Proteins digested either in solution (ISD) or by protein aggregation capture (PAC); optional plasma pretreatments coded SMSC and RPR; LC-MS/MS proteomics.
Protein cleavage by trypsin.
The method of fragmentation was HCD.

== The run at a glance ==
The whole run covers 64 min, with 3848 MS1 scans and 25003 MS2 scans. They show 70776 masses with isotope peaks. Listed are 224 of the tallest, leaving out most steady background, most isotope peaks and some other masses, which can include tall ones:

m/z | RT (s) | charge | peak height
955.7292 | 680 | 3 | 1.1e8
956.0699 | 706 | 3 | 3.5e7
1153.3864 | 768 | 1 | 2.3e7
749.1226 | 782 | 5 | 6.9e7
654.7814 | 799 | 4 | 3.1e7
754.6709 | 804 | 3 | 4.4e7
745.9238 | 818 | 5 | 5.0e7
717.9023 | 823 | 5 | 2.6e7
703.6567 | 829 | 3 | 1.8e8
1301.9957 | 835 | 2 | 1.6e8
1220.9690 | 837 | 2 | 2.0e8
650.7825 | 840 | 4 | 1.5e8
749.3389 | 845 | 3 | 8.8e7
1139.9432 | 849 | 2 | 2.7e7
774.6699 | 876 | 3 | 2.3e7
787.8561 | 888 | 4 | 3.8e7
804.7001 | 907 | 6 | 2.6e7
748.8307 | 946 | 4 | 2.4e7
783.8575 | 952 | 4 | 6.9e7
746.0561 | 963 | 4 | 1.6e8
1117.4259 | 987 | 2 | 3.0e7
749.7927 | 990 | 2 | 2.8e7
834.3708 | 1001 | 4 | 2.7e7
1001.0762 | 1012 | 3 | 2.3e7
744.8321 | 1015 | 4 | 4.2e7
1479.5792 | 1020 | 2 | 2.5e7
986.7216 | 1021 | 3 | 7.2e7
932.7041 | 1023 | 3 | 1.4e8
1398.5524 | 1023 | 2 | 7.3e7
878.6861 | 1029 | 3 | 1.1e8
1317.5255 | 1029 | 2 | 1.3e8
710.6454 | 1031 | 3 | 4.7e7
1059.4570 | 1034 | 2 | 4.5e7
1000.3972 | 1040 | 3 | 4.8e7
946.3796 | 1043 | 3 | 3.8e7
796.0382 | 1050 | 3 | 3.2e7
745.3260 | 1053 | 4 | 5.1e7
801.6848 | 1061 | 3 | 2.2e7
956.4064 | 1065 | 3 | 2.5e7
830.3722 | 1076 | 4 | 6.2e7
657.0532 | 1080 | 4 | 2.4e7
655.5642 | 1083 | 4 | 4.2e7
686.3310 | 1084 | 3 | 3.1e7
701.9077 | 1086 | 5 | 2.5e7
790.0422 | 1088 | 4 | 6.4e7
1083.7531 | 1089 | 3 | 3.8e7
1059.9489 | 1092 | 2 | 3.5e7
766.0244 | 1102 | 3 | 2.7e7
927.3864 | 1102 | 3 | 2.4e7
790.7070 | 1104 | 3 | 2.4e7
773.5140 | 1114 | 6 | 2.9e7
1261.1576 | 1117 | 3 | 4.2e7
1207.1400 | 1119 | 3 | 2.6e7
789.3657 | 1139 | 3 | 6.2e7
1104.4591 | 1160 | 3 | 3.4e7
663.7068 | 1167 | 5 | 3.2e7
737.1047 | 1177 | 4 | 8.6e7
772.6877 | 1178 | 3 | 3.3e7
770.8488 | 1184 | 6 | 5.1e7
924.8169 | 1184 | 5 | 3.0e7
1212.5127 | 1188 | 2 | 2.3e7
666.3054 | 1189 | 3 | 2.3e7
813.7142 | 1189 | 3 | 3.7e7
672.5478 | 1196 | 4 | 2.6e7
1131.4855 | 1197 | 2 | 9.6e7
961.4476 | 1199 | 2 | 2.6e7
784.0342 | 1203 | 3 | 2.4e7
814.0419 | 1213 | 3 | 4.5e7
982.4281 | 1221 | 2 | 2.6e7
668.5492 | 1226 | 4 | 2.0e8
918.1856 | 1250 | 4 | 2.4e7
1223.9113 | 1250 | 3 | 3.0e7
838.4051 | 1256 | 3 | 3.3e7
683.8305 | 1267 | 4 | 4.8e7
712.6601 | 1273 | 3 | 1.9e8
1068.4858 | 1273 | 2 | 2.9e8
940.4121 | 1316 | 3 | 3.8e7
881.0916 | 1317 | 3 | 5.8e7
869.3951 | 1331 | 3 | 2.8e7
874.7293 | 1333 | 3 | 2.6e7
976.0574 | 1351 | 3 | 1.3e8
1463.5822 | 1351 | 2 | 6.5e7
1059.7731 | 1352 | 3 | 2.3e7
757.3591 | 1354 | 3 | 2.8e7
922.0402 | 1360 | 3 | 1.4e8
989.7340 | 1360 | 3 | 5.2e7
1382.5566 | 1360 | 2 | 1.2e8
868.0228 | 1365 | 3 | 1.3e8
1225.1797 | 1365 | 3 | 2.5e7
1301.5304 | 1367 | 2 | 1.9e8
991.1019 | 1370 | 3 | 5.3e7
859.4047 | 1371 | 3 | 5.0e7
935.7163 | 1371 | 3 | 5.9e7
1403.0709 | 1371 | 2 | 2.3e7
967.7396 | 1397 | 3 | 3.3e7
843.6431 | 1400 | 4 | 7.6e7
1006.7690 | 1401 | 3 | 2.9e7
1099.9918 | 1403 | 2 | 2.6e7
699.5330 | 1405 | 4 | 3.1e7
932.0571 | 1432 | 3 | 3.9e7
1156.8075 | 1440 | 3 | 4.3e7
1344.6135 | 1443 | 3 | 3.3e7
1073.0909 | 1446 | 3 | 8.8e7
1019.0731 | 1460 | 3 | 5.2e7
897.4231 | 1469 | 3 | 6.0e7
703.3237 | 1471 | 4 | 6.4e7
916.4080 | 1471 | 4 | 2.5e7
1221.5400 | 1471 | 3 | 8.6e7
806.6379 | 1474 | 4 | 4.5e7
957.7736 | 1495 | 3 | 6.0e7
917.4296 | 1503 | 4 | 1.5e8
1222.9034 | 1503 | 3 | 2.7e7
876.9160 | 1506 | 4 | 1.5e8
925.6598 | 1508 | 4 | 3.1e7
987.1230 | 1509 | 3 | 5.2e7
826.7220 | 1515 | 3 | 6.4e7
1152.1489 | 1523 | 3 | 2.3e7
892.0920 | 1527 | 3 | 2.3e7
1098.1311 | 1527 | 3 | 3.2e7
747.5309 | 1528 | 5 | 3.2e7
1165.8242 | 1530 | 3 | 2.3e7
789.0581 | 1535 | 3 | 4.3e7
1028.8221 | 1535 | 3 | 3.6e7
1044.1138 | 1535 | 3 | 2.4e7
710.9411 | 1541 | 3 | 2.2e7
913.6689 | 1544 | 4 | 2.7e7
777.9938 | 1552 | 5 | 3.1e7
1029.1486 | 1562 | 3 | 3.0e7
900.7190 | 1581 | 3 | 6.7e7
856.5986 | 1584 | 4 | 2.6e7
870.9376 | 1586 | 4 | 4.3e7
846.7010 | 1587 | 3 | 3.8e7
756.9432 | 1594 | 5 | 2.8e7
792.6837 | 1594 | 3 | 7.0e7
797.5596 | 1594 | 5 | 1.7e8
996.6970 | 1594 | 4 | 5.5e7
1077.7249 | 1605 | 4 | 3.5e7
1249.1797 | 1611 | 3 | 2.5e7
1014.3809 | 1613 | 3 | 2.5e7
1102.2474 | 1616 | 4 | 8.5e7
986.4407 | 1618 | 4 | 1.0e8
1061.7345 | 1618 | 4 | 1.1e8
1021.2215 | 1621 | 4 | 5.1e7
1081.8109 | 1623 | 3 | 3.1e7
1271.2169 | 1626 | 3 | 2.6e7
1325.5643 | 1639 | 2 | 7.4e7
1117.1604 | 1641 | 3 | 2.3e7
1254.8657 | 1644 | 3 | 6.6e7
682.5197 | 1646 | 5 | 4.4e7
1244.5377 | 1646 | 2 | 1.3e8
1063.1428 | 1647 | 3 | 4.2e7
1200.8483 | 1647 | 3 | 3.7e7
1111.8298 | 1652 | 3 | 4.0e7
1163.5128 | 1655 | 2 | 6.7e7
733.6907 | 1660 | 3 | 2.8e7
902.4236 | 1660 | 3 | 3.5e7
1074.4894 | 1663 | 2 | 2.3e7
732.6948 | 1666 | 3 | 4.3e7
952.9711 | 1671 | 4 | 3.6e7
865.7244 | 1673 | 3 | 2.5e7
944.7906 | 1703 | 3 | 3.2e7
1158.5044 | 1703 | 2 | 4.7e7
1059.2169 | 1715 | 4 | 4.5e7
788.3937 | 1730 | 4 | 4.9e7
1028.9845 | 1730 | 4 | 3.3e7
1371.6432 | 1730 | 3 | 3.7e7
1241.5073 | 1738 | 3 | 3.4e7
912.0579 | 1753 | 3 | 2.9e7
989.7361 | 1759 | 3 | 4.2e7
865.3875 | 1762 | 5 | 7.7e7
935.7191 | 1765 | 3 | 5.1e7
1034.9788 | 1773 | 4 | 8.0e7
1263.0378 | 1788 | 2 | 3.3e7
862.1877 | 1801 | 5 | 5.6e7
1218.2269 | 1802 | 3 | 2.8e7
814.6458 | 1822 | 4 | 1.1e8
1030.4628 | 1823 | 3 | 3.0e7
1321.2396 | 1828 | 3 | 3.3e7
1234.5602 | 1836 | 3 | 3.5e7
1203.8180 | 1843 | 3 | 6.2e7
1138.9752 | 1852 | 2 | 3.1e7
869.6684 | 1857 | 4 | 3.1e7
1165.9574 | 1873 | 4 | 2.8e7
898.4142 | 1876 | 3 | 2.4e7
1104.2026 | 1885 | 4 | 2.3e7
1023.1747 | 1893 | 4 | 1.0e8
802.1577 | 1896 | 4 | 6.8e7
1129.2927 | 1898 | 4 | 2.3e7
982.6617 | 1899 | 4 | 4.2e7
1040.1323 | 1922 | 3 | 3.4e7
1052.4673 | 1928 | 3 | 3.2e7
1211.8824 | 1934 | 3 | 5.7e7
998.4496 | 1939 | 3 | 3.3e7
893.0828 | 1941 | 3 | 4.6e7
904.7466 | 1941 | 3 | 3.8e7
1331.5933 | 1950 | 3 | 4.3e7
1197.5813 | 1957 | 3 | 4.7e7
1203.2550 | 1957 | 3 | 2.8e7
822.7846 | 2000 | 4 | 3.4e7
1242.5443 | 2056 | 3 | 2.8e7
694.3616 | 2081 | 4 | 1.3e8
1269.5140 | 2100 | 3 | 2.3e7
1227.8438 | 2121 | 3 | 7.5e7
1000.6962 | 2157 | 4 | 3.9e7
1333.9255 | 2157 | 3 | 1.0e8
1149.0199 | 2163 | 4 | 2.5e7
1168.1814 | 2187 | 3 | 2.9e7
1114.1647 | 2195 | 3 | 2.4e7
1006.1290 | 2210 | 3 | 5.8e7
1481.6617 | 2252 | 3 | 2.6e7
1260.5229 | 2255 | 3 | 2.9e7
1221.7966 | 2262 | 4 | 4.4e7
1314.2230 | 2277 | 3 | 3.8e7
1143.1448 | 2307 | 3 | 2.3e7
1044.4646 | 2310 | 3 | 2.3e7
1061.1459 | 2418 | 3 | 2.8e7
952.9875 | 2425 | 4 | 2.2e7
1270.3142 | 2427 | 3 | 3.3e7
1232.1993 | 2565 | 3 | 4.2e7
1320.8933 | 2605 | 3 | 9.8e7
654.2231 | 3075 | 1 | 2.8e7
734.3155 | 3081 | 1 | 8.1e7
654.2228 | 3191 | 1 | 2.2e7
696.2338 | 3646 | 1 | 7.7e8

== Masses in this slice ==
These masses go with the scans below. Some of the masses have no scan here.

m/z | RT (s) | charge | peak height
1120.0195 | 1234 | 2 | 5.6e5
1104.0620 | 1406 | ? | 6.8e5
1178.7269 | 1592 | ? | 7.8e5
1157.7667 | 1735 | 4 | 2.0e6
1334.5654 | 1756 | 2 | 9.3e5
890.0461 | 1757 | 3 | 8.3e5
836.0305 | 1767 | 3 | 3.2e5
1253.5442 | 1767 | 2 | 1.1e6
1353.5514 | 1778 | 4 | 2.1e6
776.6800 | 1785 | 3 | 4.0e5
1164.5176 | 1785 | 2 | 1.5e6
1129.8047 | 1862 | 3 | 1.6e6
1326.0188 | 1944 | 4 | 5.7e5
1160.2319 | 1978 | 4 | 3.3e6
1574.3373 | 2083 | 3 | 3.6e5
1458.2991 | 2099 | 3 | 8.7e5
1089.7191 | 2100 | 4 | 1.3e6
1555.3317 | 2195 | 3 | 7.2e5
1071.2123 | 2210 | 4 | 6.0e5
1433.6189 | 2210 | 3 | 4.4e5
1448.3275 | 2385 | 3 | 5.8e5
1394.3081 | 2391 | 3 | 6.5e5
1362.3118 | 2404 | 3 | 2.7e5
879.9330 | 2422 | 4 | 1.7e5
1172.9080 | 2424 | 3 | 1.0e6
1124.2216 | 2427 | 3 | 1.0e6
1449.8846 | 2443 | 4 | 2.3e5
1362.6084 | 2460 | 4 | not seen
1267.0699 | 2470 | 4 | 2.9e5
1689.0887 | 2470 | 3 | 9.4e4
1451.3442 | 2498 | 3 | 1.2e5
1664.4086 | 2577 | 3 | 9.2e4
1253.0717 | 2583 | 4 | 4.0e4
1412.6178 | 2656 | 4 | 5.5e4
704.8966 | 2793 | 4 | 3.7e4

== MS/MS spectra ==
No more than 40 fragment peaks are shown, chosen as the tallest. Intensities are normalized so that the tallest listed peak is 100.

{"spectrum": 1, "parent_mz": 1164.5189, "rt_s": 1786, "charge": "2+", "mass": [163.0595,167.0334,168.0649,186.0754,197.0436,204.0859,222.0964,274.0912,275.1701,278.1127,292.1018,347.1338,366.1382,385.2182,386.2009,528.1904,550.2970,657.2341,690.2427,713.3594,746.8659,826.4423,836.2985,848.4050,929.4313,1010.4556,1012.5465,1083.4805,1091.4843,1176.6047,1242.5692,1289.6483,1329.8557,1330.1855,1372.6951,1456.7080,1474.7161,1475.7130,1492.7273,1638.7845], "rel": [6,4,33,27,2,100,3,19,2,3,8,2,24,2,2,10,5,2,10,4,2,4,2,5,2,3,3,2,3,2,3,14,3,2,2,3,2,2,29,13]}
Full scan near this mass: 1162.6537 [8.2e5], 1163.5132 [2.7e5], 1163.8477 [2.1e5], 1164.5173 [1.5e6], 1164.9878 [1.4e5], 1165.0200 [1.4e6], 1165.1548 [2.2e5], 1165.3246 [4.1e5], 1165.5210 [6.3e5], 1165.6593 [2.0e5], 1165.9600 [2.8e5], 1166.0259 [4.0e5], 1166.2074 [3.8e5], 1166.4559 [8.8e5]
Best hit: NYSVLYFQQK with an N-glycan of about 1038 Da, composition not settled
Conf.: 90%
Interpreted peaks:
275.1701	y2
550.2970	y4
713.3594	y5
826.4423	y6
1012.5465	y8
278.1127	b2
385.2182	y3-H2O
386.2009	y3-NH3
347.1338	b3-H2O
168.0649	HexNAc-2H2O oxonium
186.0754	HexNAc-H2O oxonium
204.0859	HexNAc oxonium
366.1382	HexHexNAc oxonium
528.1904	Hex2HexNAc oxonium
746.8659	Y1++
848.4050	Y2++
929.4313	Y3++
1010.4556	Y4++
1091.4843	Y5++
1289.6483	Y0
1492.7273	Y1
1638.7845	Y1+Fuc

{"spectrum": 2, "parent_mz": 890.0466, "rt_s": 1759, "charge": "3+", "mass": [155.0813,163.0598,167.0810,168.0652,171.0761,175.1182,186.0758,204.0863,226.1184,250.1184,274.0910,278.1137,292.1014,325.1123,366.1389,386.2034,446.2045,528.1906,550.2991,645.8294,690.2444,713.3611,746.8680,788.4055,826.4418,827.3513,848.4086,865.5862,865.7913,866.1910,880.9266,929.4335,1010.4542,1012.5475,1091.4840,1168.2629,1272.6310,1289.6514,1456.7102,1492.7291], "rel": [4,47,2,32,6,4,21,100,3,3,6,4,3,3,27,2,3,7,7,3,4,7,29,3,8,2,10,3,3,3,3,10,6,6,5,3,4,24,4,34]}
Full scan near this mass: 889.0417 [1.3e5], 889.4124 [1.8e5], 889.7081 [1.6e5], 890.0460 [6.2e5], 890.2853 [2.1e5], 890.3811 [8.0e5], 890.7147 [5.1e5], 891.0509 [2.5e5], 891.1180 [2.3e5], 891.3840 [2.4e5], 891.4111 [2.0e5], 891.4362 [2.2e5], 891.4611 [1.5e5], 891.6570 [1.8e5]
Best hit: NYSVLYFQQK carrying about 1378 Da of N-glycan of unsettled composition
Conf.: 90%
Interpreted peaks:
550.2991	y4
713.3611	y5
826.4418	y6
1012.5475	y8
278.1137	b2
386.2034	y3-NH3
446.2045	b4-H2O
250.1184	a2
168.0652	HexNAc-2H2O oxonium
186.0758	HexNAc-H2O oxonium
204.0863	HexNAc oxonium
366.1389	HexHexNAc oxonium
528.1906	Hex2HexNAc oxonium
746.8680	Y1++
848.4086	Y2++
929.4335	Y3++
1010.4542	Y4++
1091.4840	Y5++
1289.6514	Y0
1492.7291	Y1

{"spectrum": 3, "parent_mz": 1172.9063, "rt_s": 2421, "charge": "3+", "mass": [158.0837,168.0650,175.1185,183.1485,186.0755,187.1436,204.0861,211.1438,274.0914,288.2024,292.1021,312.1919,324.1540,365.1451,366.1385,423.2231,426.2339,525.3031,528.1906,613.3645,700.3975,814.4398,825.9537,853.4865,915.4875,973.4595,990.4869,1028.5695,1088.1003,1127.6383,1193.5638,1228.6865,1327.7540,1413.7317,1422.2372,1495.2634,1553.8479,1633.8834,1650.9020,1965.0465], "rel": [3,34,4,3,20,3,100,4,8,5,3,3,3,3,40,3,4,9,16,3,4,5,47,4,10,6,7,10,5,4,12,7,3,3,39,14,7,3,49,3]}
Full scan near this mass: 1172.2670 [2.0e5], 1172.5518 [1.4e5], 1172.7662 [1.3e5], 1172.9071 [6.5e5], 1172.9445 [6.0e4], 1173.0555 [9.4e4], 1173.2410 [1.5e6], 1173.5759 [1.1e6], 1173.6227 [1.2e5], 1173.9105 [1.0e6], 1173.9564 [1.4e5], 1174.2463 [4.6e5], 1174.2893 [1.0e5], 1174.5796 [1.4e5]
Best hit: SNYTPITNVPPEVTVLTNSPVELR, glycosylated (about 876 Da of glycan, composition uncertain)
Conf.: 90%
Interpreted peaks:
175.1185	y1
288.2024	y2
613.3645	y5
700.3975	y6
814.4398	y7
915.4875	y8
1028.5695	y9
1127.6383	y10
1228.6865	y11
1327.7540	y12
1553.8479	y14
1650.9020	y15
825.9537	y15++
1965.0465	y18
1088.1003	y20++
365.1451	b3
990.4869	b9
1633.8834	y15-NH3
973.4595	b9-NH3
168.0650	HexNAc-2H2O oxonium
186.0755	HexNAc-H2O oxonium
204.0861	HexNAc oxonium
366.1385	HexHexNAc oxonium
528.1906	Hex2HexNAc oxonium
1422.2372	Y1++
1495.2634	Y1+Fuc++
183.1485	internal PI-CO
211.1438	internal PI
312.1919	internal TPI
324.1540	internal PPE
423.2231	internal VPPE
426.2339	internal PITN
525.3031	internal PITNV

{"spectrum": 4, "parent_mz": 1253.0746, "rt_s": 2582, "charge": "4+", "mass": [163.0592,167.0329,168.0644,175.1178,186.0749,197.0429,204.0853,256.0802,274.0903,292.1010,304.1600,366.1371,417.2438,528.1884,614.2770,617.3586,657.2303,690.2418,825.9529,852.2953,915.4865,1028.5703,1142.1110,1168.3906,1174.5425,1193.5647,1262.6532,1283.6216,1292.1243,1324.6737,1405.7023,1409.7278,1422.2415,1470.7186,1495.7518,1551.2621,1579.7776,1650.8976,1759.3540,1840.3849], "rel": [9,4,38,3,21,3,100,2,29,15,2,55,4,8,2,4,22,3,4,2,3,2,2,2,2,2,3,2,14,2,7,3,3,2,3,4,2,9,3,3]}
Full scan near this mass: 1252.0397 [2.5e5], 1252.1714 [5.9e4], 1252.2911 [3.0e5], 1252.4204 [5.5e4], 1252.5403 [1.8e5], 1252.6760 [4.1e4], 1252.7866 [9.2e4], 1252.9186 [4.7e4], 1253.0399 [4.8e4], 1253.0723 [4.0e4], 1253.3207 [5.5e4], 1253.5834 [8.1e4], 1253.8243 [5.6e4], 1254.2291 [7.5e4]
Best hit: not identified

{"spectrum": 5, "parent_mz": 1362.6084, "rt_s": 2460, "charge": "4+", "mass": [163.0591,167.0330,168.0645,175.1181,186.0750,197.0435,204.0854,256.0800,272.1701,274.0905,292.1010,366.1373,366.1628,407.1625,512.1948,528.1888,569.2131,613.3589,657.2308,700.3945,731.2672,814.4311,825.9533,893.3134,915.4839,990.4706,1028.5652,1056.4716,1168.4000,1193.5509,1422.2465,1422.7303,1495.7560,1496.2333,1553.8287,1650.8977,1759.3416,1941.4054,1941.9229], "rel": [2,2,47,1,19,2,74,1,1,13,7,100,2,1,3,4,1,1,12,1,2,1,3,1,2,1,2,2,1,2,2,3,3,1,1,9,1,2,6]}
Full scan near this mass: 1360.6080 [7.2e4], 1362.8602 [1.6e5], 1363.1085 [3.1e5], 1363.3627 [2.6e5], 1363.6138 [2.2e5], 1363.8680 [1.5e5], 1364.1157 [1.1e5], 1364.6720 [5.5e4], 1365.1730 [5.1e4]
Best hit: not identified

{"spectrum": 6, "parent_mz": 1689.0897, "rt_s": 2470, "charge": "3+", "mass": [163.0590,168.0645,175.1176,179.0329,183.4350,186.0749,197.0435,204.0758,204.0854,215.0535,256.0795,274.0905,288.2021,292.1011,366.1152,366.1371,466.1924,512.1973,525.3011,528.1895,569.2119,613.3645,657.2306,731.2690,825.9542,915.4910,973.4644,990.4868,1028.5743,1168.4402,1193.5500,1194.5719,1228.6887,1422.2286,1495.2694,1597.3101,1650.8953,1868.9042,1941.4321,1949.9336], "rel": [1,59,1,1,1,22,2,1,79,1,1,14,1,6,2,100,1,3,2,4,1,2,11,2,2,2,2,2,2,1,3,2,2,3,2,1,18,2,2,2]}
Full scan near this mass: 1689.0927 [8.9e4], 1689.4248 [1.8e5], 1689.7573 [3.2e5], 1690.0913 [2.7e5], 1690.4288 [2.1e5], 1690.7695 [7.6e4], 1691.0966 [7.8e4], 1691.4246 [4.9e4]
Best hit: SN[Glycan:HexNAc5Hex6Fuc1NeuAc1]YTPITNVPPEVTVLTNSPVELR
Conf.: 90%
Interpreted peaks:
175.1176	y1
288.2021	y2
613.3645	y5
915.4910	y8
1028.5743	y9
1228.6887	y11
1650.8953	y15
825.9542	y15++
466.1924	b4
990.4868	b9
973.4644	b9-NH3
168.0645	HexNAc-2H2O oxonium
186.0749	HexNAc-H2O oxonium
204.0854	HexNAc oxonium
274.0905	NeuAc-H2O oxonium
292.1011	NeuAc oxonium
366.1371	HexHexNAc oxonium
512.1973	HexHexNAcFuc oxonium
528.1895	Hex2HexNAc oxonium
657.2306	HexHexNAcNeuAc oxonium
1422.2286	Y1++
1495.2694	Y1+Fuc++
525.3011	internal PITNV

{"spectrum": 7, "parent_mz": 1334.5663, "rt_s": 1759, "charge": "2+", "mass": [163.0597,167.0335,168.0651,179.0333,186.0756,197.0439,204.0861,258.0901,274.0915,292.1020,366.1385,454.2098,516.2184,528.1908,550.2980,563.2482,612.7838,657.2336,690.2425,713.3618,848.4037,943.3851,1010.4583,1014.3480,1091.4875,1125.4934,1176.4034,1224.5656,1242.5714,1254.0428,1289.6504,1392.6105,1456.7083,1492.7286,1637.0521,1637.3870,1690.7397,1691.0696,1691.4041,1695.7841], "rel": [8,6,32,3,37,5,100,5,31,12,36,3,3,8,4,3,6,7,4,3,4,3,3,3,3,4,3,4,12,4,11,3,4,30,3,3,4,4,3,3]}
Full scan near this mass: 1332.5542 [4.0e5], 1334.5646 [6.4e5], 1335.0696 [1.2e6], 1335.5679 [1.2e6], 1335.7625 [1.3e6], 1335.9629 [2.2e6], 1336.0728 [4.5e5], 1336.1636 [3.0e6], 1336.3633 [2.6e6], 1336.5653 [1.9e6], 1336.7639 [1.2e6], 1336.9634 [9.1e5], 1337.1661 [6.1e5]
Best hit: NYSVLYFQQK carrying about 1378 Da of N-glycan of unsettled composition
Conf.: 90%
Interpreted peaks:
550.2980	y4
713.3618	y5
168.0651	HexNAc-2H2O oxonium
186.0756	HexNAc-H2O oxonium
204.0861	HexNAc oxonium
366.1385	HexHexNAc oxonium
528.1908	Hex2HexNAc oxonium
848.4037	Y2++
1010.4583	Y4++
1091.4875	Y5++
1289.6504	Y0
1492.7286	Y1
1695.7841	Y2

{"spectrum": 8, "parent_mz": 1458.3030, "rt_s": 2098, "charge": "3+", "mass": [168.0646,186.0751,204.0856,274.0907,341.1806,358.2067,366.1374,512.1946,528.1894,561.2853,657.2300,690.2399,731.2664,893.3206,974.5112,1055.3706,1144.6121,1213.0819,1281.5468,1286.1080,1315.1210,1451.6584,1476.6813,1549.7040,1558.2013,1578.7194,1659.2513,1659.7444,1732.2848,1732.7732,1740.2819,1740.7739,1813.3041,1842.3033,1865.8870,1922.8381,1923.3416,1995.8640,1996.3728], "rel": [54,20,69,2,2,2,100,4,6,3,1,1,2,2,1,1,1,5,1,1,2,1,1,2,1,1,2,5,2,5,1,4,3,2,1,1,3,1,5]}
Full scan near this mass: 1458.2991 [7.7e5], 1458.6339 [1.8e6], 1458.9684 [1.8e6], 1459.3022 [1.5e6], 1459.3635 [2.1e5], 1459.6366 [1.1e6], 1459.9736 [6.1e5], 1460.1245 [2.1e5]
Best hit: unidentified

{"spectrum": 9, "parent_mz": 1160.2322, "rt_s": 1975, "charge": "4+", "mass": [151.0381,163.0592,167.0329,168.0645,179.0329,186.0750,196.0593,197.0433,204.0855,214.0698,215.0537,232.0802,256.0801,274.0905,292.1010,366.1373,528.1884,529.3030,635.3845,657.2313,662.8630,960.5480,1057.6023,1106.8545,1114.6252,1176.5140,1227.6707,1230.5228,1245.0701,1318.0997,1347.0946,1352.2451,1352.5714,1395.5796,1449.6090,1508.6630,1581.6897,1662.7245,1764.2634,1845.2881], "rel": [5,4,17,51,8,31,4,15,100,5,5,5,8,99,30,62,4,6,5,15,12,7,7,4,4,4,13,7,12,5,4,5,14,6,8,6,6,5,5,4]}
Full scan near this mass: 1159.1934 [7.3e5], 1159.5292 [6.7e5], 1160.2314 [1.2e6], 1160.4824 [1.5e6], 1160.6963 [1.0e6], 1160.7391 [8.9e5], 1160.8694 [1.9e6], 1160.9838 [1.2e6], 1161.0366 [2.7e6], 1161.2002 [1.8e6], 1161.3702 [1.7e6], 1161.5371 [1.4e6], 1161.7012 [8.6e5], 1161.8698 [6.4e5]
Best hit: unknown

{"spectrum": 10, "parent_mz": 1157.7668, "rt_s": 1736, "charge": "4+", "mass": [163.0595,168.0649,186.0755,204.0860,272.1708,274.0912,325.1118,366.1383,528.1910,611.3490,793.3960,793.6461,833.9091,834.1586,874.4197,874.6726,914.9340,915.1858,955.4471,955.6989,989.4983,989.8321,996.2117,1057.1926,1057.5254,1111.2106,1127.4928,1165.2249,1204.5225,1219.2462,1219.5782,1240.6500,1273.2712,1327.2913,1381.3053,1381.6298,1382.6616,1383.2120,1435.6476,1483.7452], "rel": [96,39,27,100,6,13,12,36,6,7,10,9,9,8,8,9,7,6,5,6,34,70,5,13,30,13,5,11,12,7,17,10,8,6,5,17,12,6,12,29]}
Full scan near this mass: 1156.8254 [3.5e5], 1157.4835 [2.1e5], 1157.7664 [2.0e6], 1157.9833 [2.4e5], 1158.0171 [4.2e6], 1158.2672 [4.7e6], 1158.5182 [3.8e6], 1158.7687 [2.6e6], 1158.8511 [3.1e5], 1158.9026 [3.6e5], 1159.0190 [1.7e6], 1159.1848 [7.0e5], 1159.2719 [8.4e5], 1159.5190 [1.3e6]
Best hit: unknown

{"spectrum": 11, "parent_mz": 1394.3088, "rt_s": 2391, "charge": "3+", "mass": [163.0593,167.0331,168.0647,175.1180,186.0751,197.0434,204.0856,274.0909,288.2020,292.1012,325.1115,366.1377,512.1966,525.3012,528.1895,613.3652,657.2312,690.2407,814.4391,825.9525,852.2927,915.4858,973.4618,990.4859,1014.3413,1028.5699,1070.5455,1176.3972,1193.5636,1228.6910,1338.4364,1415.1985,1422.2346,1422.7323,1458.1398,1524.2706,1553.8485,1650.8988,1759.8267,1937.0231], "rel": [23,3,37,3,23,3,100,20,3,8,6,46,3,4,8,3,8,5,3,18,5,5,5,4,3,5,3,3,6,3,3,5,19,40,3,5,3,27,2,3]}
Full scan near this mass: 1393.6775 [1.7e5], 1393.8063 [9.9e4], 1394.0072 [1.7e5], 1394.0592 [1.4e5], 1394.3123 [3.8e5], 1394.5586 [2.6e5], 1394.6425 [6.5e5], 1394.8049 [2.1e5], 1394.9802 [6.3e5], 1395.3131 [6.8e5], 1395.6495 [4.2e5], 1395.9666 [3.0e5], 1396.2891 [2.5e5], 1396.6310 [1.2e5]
Best hit: unknown

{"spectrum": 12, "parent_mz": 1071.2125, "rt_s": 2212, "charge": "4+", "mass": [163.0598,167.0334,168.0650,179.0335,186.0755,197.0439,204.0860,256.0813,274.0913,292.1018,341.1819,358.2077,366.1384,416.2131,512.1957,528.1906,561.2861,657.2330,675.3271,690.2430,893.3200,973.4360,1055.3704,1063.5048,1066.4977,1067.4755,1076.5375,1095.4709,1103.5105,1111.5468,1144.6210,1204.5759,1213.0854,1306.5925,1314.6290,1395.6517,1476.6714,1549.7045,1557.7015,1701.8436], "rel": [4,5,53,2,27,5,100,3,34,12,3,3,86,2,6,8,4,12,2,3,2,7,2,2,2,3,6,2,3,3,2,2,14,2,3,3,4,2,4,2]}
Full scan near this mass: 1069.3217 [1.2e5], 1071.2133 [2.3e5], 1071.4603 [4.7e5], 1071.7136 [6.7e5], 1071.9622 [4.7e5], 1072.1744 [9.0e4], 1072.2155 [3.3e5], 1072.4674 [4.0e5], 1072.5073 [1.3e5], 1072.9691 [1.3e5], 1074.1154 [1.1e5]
Best hit: unassigned

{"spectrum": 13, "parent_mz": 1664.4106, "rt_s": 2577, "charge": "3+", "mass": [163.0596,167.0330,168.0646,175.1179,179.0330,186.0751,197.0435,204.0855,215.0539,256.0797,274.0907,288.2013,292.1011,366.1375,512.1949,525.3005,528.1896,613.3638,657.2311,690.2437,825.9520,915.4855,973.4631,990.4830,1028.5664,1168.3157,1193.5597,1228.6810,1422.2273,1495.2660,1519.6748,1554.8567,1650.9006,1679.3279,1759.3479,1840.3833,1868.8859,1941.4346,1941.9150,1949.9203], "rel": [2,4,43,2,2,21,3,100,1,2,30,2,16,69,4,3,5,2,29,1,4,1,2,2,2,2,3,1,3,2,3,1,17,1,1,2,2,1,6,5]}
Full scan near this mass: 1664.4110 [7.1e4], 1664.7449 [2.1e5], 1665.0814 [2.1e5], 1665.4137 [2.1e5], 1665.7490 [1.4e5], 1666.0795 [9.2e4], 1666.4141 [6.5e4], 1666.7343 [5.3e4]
Best hit: SN[Glycan:HexNAc4Hex5Fuc1NeuAc2]YTPITNVPPEVTVLTNSPVELR
Conf.: 90%
Interpreted peaks:
175.1179	y1
288.2013	y2
613.3638	y5
915.4855	y8
1028.5664	y9
1228.6810	y11
1650.9006	y15
825.9520	y15++
990.4830	b9
973.4631	b9-NH3
168.0646	HexNAc-2H2O oxonium
186.0751	HexNAc-H2O oxonium
204.0855	HexNAc oxonium
274.0907	NeuAc-H2O oxonium
292.1011	NeuAc oxonium
366.1375	HexHexNAc oxonium
512.1949	HexHexNAcFuc oxonium
528.1896	Hex2HexNAc oxonium
657.2311	HexHexNAcNeuAc oxonium
1422.2273	Y1++
1495.2660	Y1+Fuc++
525.3005	internal PITNV

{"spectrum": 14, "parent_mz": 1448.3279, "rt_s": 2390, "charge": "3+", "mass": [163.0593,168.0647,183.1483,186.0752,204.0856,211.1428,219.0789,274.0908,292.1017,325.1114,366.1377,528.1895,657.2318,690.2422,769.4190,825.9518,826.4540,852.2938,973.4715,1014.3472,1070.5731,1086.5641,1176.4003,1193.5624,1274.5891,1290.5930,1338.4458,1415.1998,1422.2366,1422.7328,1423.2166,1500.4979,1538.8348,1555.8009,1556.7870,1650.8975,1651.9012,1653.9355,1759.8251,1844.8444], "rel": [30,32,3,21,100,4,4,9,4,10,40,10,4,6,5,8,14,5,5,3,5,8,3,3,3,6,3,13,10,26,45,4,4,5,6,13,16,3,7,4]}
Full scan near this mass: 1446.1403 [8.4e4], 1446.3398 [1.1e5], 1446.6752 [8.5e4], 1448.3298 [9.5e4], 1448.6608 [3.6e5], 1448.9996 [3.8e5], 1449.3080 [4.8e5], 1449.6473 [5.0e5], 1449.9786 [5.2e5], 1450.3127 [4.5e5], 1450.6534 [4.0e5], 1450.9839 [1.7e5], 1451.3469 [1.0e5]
Best hit: unknown

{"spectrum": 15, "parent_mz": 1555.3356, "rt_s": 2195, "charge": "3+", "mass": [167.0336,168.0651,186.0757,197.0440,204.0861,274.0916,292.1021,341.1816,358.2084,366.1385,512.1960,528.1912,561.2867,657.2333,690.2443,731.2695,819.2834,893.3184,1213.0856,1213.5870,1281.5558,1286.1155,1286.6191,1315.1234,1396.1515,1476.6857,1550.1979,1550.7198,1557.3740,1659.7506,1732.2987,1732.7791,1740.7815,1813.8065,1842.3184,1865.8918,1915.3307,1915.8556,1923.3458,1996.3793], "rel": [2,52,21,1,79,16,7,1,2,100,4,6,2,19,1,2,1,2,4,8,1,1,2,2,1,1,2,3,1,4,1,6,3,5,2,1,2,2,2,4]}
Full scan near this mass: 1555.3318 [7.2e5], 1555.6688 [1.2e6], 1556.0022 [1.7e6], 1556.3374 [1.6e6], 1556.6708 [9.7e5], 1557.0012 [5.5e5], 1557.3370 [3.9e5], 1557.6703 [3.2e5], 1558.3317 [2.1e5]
Best hit: unassigned

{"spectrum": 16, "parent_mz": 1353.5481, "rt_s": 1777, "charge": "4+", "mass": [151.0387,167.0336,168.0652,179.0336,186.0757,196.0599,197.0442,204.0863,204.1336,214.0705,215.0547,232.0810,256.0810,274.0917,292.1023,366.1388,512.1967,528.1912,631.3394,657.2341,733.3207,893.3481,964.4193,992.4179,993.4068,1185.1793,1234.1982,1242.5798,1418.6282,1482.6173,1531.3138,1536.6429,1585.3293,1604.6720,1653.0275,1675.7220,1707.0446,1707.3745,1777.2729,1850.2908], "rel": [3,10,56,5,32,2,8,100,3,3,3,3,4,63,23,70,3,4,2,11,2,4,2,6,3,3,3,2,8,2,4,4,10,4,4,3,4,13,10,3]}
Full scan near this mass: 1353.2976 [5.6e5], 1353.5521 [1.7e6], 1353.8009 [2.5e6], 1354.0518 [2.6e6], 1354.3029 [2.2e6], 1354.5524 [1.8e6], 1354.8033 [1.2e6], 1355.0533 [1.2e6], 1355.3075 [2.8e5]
Best hit: LGC[Carbamidomethyl]QHHC[Carbamidomethyl]VPTLDGPTC[Carbamidomethyl]YC[Carbamidomethyl]N[Glycan:HexNAc4Hex5Fuc1NeuAc1]SSFQLQADGK at M+1
Conf.: 90%
Interpreted peaks:
204.1336	y2
631.3394	y6
733.3207	b6
893.3481	b7
992.4179	b8
1418.6282	b12
964.4193	a8
168.0652	HexNAc-2H2O oxonium
186.0757	HexNAc-H2O oxonium
204.0863	HexNAc oxonium
274.0917	NeuAc-H2O oxonium
292.1023	NeuAc oxonium
366.1388	HexHexNAc oxonium
512.1967	HexHexNAcFuc oxonium
528.1912	Hex2HexNAc oxonium
657.2341	HexHexNAcNeuAc oxonium
1185.1793	Y1+++
1675.7220	Y0++
1777.2729	Y1++
1850.2908	Y1+Fuc++

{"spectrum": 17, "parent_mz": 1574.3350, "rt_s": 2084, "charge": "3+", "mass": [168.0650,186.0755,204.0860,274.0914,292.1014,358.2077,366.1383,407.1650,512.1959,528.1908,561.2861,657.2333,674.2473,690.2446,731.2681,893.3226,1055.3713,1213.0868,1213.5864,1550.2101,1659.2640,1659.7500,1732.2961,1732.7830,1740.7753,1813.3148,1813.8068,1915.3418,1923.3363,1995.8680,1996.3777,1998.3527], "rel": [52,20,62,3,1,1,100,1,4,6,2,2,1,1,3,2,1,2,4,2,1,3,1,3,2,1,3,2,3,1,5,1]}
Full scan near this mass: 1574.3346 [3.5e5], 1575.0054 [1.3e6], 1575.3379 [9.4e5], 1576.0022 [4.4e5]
Best hit: none found

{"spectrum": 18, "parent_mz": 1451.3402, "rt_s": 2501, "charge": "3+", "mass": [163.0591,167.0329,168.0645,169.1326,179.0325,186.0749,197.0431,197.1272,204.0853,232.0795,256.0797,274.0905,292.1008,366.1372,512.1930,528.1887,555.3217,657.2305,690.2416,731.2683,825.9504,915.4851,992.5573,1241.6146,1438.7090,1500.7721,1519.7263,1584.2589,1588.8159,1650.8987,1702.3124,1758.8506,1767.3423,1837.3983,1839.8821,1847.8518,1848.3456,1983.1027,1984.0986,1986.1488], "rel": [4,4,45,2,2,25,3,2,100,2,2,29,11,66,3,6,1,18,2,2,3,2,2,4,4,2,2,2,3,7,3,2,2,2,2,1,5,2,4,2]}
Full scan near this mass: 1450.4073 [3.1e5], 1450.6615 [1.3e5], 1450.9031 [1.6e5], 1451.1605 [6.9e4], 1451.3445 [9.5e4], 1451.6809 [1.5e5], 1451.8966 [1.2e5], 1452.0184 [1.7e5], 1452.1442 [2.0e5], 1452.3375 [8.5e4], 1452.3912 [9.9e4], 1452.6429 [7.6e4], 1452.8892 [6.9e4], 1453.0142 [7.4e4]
Best hit: no peptide assigned

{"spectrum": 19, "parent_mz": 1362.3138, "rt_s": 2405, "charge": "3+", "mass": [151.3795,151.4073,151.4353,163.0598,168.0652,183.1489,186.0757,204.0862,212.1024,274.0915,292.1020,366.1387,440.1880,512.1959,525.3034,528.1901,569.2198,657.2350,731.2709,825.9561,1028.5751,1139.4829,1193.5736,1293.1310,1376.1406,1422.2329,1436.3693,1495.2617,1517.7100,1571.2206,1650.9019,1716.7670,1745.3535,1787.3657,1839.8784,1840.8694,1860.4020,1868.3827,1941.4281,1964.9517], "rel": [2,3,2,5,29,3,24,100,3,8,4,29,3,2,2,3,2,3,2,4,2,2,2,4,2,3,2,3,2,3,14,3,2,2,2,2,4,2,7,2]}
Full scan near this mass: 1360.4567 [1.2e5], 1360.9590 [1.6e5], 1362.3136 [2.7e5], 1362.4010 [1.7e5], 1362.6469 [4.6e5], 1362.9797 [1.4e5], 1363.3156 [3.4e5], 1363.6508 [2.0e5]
Best hit: no peptide assigned

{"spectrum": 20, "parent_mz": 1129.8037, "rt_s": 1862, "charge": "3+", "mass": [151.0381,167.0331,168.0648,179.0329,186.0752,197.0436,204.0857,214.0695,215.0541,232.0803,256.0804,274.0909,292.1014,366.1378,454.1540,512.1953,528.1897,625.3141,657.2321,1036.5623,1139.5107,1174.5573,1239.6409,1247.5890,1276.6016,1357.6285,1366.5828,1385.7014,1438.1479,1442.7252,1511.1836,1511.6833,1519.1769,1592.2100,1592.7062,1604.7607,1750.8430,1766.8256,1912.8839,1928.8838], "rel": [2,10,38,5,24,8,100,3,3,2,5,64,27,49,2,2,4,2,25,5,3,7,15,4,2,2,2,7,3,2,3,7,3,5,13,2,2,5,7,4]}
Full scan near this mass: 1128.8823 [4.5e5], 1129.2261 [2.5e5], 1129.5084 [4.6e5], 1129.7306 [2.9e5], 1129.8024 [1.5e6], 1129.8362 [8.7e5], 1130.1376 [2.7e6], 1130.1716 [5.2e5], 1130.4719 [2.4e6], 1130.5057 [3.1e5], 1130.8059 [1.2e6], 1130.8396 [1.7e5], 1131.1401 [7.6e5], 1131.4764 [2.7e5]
Best hit: no peptide assigned

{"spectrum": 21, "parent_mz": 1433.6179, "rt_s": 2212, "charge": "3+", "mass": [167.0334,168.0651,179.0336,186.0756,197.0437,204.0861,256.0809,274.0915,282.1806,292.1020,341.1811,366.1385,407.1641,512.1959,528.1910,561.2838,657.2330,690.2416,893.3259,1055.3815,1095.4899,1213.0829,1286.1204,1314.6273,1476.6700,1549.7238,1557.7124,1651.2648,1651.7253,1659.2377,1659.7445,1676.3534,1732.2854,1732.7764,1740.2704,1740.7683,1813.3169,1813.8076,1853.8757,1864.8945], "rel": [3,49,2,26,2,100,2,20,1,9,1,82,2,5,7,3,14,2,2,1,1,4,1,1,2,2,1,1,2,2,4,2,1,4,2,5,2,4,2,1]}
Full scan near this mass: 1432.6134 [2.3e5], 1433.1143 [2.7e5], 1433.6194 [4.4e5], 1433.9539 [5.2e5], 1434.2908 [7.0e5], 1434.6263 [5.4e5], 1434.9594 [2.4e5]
Best hit: not identified

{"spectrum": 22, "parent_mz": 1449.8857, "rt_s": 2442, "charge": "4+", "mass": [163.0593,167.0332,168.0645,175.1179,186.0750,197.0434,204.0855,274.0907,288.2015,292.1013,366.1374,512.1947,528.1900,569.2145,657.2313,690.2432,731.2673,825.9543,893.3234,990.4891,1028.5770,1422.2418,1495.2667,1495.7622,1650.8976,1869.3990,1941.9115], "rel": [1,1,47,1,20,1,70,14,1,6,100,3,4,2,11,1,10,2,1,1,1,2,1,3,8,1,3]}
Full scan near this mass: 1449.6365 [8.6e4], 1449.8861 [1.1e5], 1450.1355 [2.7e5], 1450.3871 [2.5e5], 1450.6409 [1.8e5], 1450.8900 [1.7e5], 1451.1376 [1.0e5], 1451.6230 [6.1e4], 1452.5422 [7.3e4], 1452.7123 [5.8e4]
Best hit: unknown

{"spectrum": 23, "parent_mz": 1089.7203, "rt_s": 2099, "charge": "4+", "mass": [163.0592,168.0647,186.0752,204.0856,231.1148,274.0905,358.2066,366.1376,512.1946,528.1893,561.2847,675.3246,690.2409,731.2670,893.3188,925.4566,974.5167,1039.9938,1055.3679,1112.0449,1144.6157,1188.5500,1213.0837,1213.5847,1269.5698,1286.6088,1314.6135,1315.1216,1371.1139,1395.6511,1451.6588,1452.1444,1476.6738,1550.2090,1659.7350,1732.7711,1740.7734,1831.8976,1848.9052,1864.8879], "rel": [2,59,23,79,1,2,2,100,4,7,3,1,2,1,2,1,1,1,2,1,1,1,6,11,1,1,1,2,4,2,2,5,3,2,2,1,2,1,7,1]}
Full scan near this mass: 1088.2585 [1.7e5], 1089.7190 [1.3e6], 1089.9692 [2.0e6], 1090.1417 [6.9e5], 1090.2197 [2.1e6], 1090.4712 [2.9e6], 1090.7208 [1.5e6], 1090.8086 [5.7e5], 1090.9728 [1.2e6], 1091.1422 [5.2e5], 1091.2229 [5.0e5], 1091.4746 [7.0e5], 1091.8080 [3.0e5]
Best hit: unassigned

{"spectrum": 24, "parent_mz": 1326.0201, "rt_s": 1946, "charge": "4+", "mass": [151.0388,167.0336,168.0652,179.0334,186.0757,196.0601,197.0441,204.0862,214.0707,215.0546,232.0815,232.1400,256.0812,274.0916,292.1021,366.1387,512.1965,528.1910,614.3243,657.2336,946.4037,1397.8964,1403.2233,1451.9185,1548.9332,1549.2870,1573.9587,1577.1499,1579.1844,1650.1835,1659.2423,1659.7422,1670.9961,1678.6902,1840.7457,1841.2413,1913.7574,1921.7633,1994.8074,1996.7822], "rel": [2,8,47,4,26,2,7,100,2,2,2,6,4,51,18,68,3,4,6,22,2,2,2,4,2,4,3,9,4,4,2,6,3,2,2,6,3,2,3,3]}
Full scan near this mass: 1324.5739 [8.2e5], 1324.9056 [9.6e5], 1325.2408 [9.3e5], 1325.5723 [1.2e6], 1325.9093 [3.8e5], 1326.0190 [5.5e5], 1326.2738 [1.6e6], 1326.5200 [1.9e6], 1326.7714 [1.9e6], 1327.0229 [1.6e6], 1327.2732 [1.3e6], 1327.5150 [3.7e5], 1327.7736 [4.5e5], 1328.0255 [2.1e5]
Best hit: unknown

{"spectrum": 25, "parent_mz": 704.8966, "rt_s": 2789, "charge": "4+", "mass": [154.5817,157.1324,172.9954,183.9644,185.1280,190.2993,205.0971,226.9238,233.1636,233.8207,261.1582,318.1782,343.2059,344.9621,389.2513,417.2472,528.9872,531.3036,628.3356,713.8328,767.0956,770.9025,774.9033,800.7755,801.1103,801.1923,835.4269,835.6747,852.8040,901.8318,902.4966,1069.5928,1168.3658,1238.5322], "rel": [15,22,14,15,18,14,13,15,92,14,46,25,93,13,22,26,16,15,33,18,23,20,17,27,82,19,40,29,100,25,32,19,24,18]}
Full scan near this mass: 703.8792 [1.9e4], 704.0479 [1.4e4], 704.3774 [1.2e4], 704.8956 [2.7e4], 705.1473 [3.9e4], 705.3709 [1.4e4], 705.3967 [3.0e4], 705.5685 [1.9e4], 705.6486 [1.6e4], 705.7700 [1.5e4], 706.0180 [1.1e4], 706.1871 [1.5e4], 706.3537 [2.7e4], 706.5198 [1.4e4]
Best hit: IFGVTTLDIVRANTFVAELKGLDPAR
Conf.: 90%
Interpreted peaks:
343.2059	y3
628.3356	y6
1069.5928	y10
767.0956	y21+++
800.7755	y22+++
852.8040	y24+++
901.8318	y25+++
261.1582	b2
318.1782	b3
417.2472	b4
233.1636	a2
389.2513	a4
205.0971	internal FG

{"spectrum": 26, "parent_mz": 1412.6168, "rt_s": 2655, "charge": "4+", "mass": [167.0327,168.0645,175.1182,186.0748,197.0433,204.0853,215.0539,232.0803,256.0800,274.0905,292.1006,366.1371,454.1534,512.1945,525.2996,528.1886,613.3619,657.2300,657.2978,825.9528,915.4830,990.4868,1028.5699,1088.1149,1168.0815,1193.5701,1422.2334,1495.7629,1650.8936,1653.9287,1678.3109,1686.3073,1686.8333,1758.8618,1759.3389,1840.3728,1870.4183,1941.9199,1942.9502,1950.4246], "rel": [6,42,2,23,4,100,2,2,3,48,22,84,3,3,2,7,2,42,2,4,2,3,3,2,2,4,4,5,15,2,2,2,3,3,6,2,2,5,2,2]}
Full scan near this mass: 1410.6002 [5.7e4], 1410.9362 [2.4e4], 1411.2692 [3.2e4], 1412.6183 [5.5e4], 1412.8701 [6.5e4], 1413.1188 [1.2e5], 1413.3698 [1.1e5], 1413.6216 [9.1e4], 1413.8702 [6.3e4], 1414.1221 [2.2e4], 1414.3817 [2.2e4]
Best hit: no confident match

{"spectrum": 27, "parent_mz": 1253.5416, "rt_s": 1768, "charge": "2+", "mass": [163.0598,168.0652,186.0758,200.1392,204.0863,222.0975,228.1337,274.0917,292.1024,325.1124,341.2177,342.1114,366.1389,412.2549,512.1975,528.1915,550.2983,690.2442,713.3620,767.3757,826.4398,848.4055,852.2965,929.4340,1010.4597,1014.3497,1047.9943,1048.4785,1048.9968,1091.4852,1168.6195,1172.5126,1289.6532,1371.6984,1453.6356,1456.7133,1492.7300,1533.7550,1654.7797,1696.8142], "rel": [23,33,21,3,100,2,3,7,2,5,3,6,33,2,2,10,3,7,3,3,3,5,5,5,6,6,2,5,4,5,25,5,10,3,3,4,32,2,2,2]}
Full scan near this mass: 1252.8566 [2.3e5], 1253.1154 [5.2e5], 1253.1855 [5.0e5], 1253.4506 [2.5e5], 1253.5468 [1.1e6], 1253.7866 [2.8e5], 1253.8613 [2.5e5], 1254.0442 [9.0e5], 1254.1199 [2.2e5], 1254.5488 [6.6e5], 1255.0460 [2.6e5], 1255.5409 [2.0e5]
Best hit: NYSVLYFQQK carrying about 1216 Da of N-glycan of unsettled composition
Conf.: 90%
Interpreted peaks:
550.2983	y4
713.3620	y5
826.4398	y6
168.0652	HexNAc-2H2O oxonium
186.0758	HexNAc-H2O oxonium
204.0863	HexNAc oxonium
366.1389	HexHexNAc oxonium
528.1915	Hex2HexNAc oxonium
848.4055	Y2++
929.4340	Y3++
1010.4597	Y4++
1091.4852	Y5++
1289.6532	Y0
1492.7300	Y1

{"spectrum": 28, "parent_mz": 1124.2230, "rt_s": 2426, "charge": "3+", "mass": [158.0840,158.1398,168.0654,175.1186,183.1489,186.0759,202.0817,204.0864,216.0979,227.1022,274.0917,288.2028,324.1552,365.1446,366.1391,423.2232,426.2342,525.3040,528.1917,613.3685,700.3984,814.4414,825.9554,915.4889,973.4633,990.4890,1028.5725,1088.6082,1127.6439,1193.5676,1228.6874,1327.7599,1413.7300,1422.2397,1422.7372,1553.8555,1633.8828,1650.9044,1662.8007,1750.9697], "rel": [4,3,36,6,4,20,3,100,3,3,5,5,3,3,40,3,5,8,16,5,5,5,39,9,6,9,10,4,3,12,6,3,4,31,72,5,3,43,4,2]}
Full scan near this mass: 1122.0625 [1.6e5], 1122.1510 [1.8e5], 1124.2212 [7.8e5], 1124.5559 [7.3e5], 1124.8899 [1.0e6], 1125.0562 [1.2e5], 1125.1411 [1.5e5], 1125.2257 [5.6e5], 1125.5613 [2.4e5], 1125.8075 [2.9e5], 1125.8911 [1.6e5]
Best hit: no confident match

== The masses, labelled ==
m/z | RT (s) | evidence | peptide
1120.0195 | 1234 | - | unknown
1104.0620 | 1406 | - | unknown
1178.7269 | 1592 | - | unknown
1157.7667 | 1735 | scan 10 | unknown
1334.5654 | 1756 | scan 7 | NYSVLYFQQK with an N-glycan of about 1378 Da, composition not settled
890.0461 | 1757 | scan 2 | NYSVLYFQQK plus an N-glycan near 1378 Da; its composition is open
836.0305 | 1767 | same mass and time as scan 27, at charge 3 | NYSVLYFQQK carrying about 1216 Da of N-glycan of unsettled composition
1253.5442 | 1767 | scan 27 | NYSVLYFQQK plus an N-glycan near 1216 Da; its composition is open
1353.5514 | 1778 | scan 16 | LGC[Carbamidomethyl]QHHC[Carbamidomethyl]VPTLDGPTC[Carbamidomethyl]YC[Carbamidomethyl]N[Glycan:HexNAc4Hex5Fuc1NeuAc1]SSFQLQADGK at M+1
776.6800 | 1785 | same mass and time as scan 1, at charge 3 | NYSVLYFQQK plus an N-glycan near 1038 Da; its composition is open
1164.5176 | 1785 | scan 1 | NYSVLYFQQK with an N-glycan of about 1038 Da, composition not settled
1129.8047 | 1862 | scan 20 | unknown
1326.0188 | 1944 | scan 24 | unknown
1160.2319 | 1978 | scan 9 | unknown
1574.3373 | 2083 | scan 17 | unknown
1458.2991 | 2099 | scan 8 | unknown
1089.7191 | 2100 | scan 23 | unknown
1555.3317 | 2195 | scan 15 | unknown
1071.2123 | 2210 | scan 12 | unknown
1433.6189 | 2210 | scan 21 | unknown
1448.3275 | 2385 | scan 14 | unknown
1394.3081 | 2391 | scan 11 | unknown
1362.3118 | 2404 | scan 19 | unknown
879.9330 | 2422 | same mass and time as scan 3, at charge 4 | SNYTPITNVPPEVTVLTNSPVELR with an N-glycan of about 876 Da, composition not settled
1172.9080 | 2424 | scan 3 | SNYTPITNVPPEVTVLTNSPVELR, glycosylated (about 876 Da of glycan, composition uncertain)
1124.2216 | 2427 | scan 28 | unknown
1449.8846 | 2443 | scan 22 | unknown
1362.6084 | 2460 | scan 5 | unknown
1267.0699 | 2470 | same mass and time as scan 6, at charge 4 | SN[Glycan:HexNAc5Hex6Fuc1NeuAc1]YTPITNVPPEVTVLTNSPVELR
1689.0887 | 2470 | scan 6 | SN[Glycan:HexNAc5Hex6Fuc1NeuAc1]YTPITNVPPEVTVLTNSPVELR
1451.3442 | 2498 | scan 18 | unknown
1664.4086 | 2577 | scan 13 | SN[Glycan:HexNAc4Hex5Fuc1NeuAc2]YTPITNVPPEVTVLTNSPVELR
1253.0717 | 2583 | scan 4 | unknown
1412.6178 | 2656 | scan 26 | unknown
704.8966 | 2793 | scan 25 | IFGVTTLDIVRANTFVAELKGLDPAR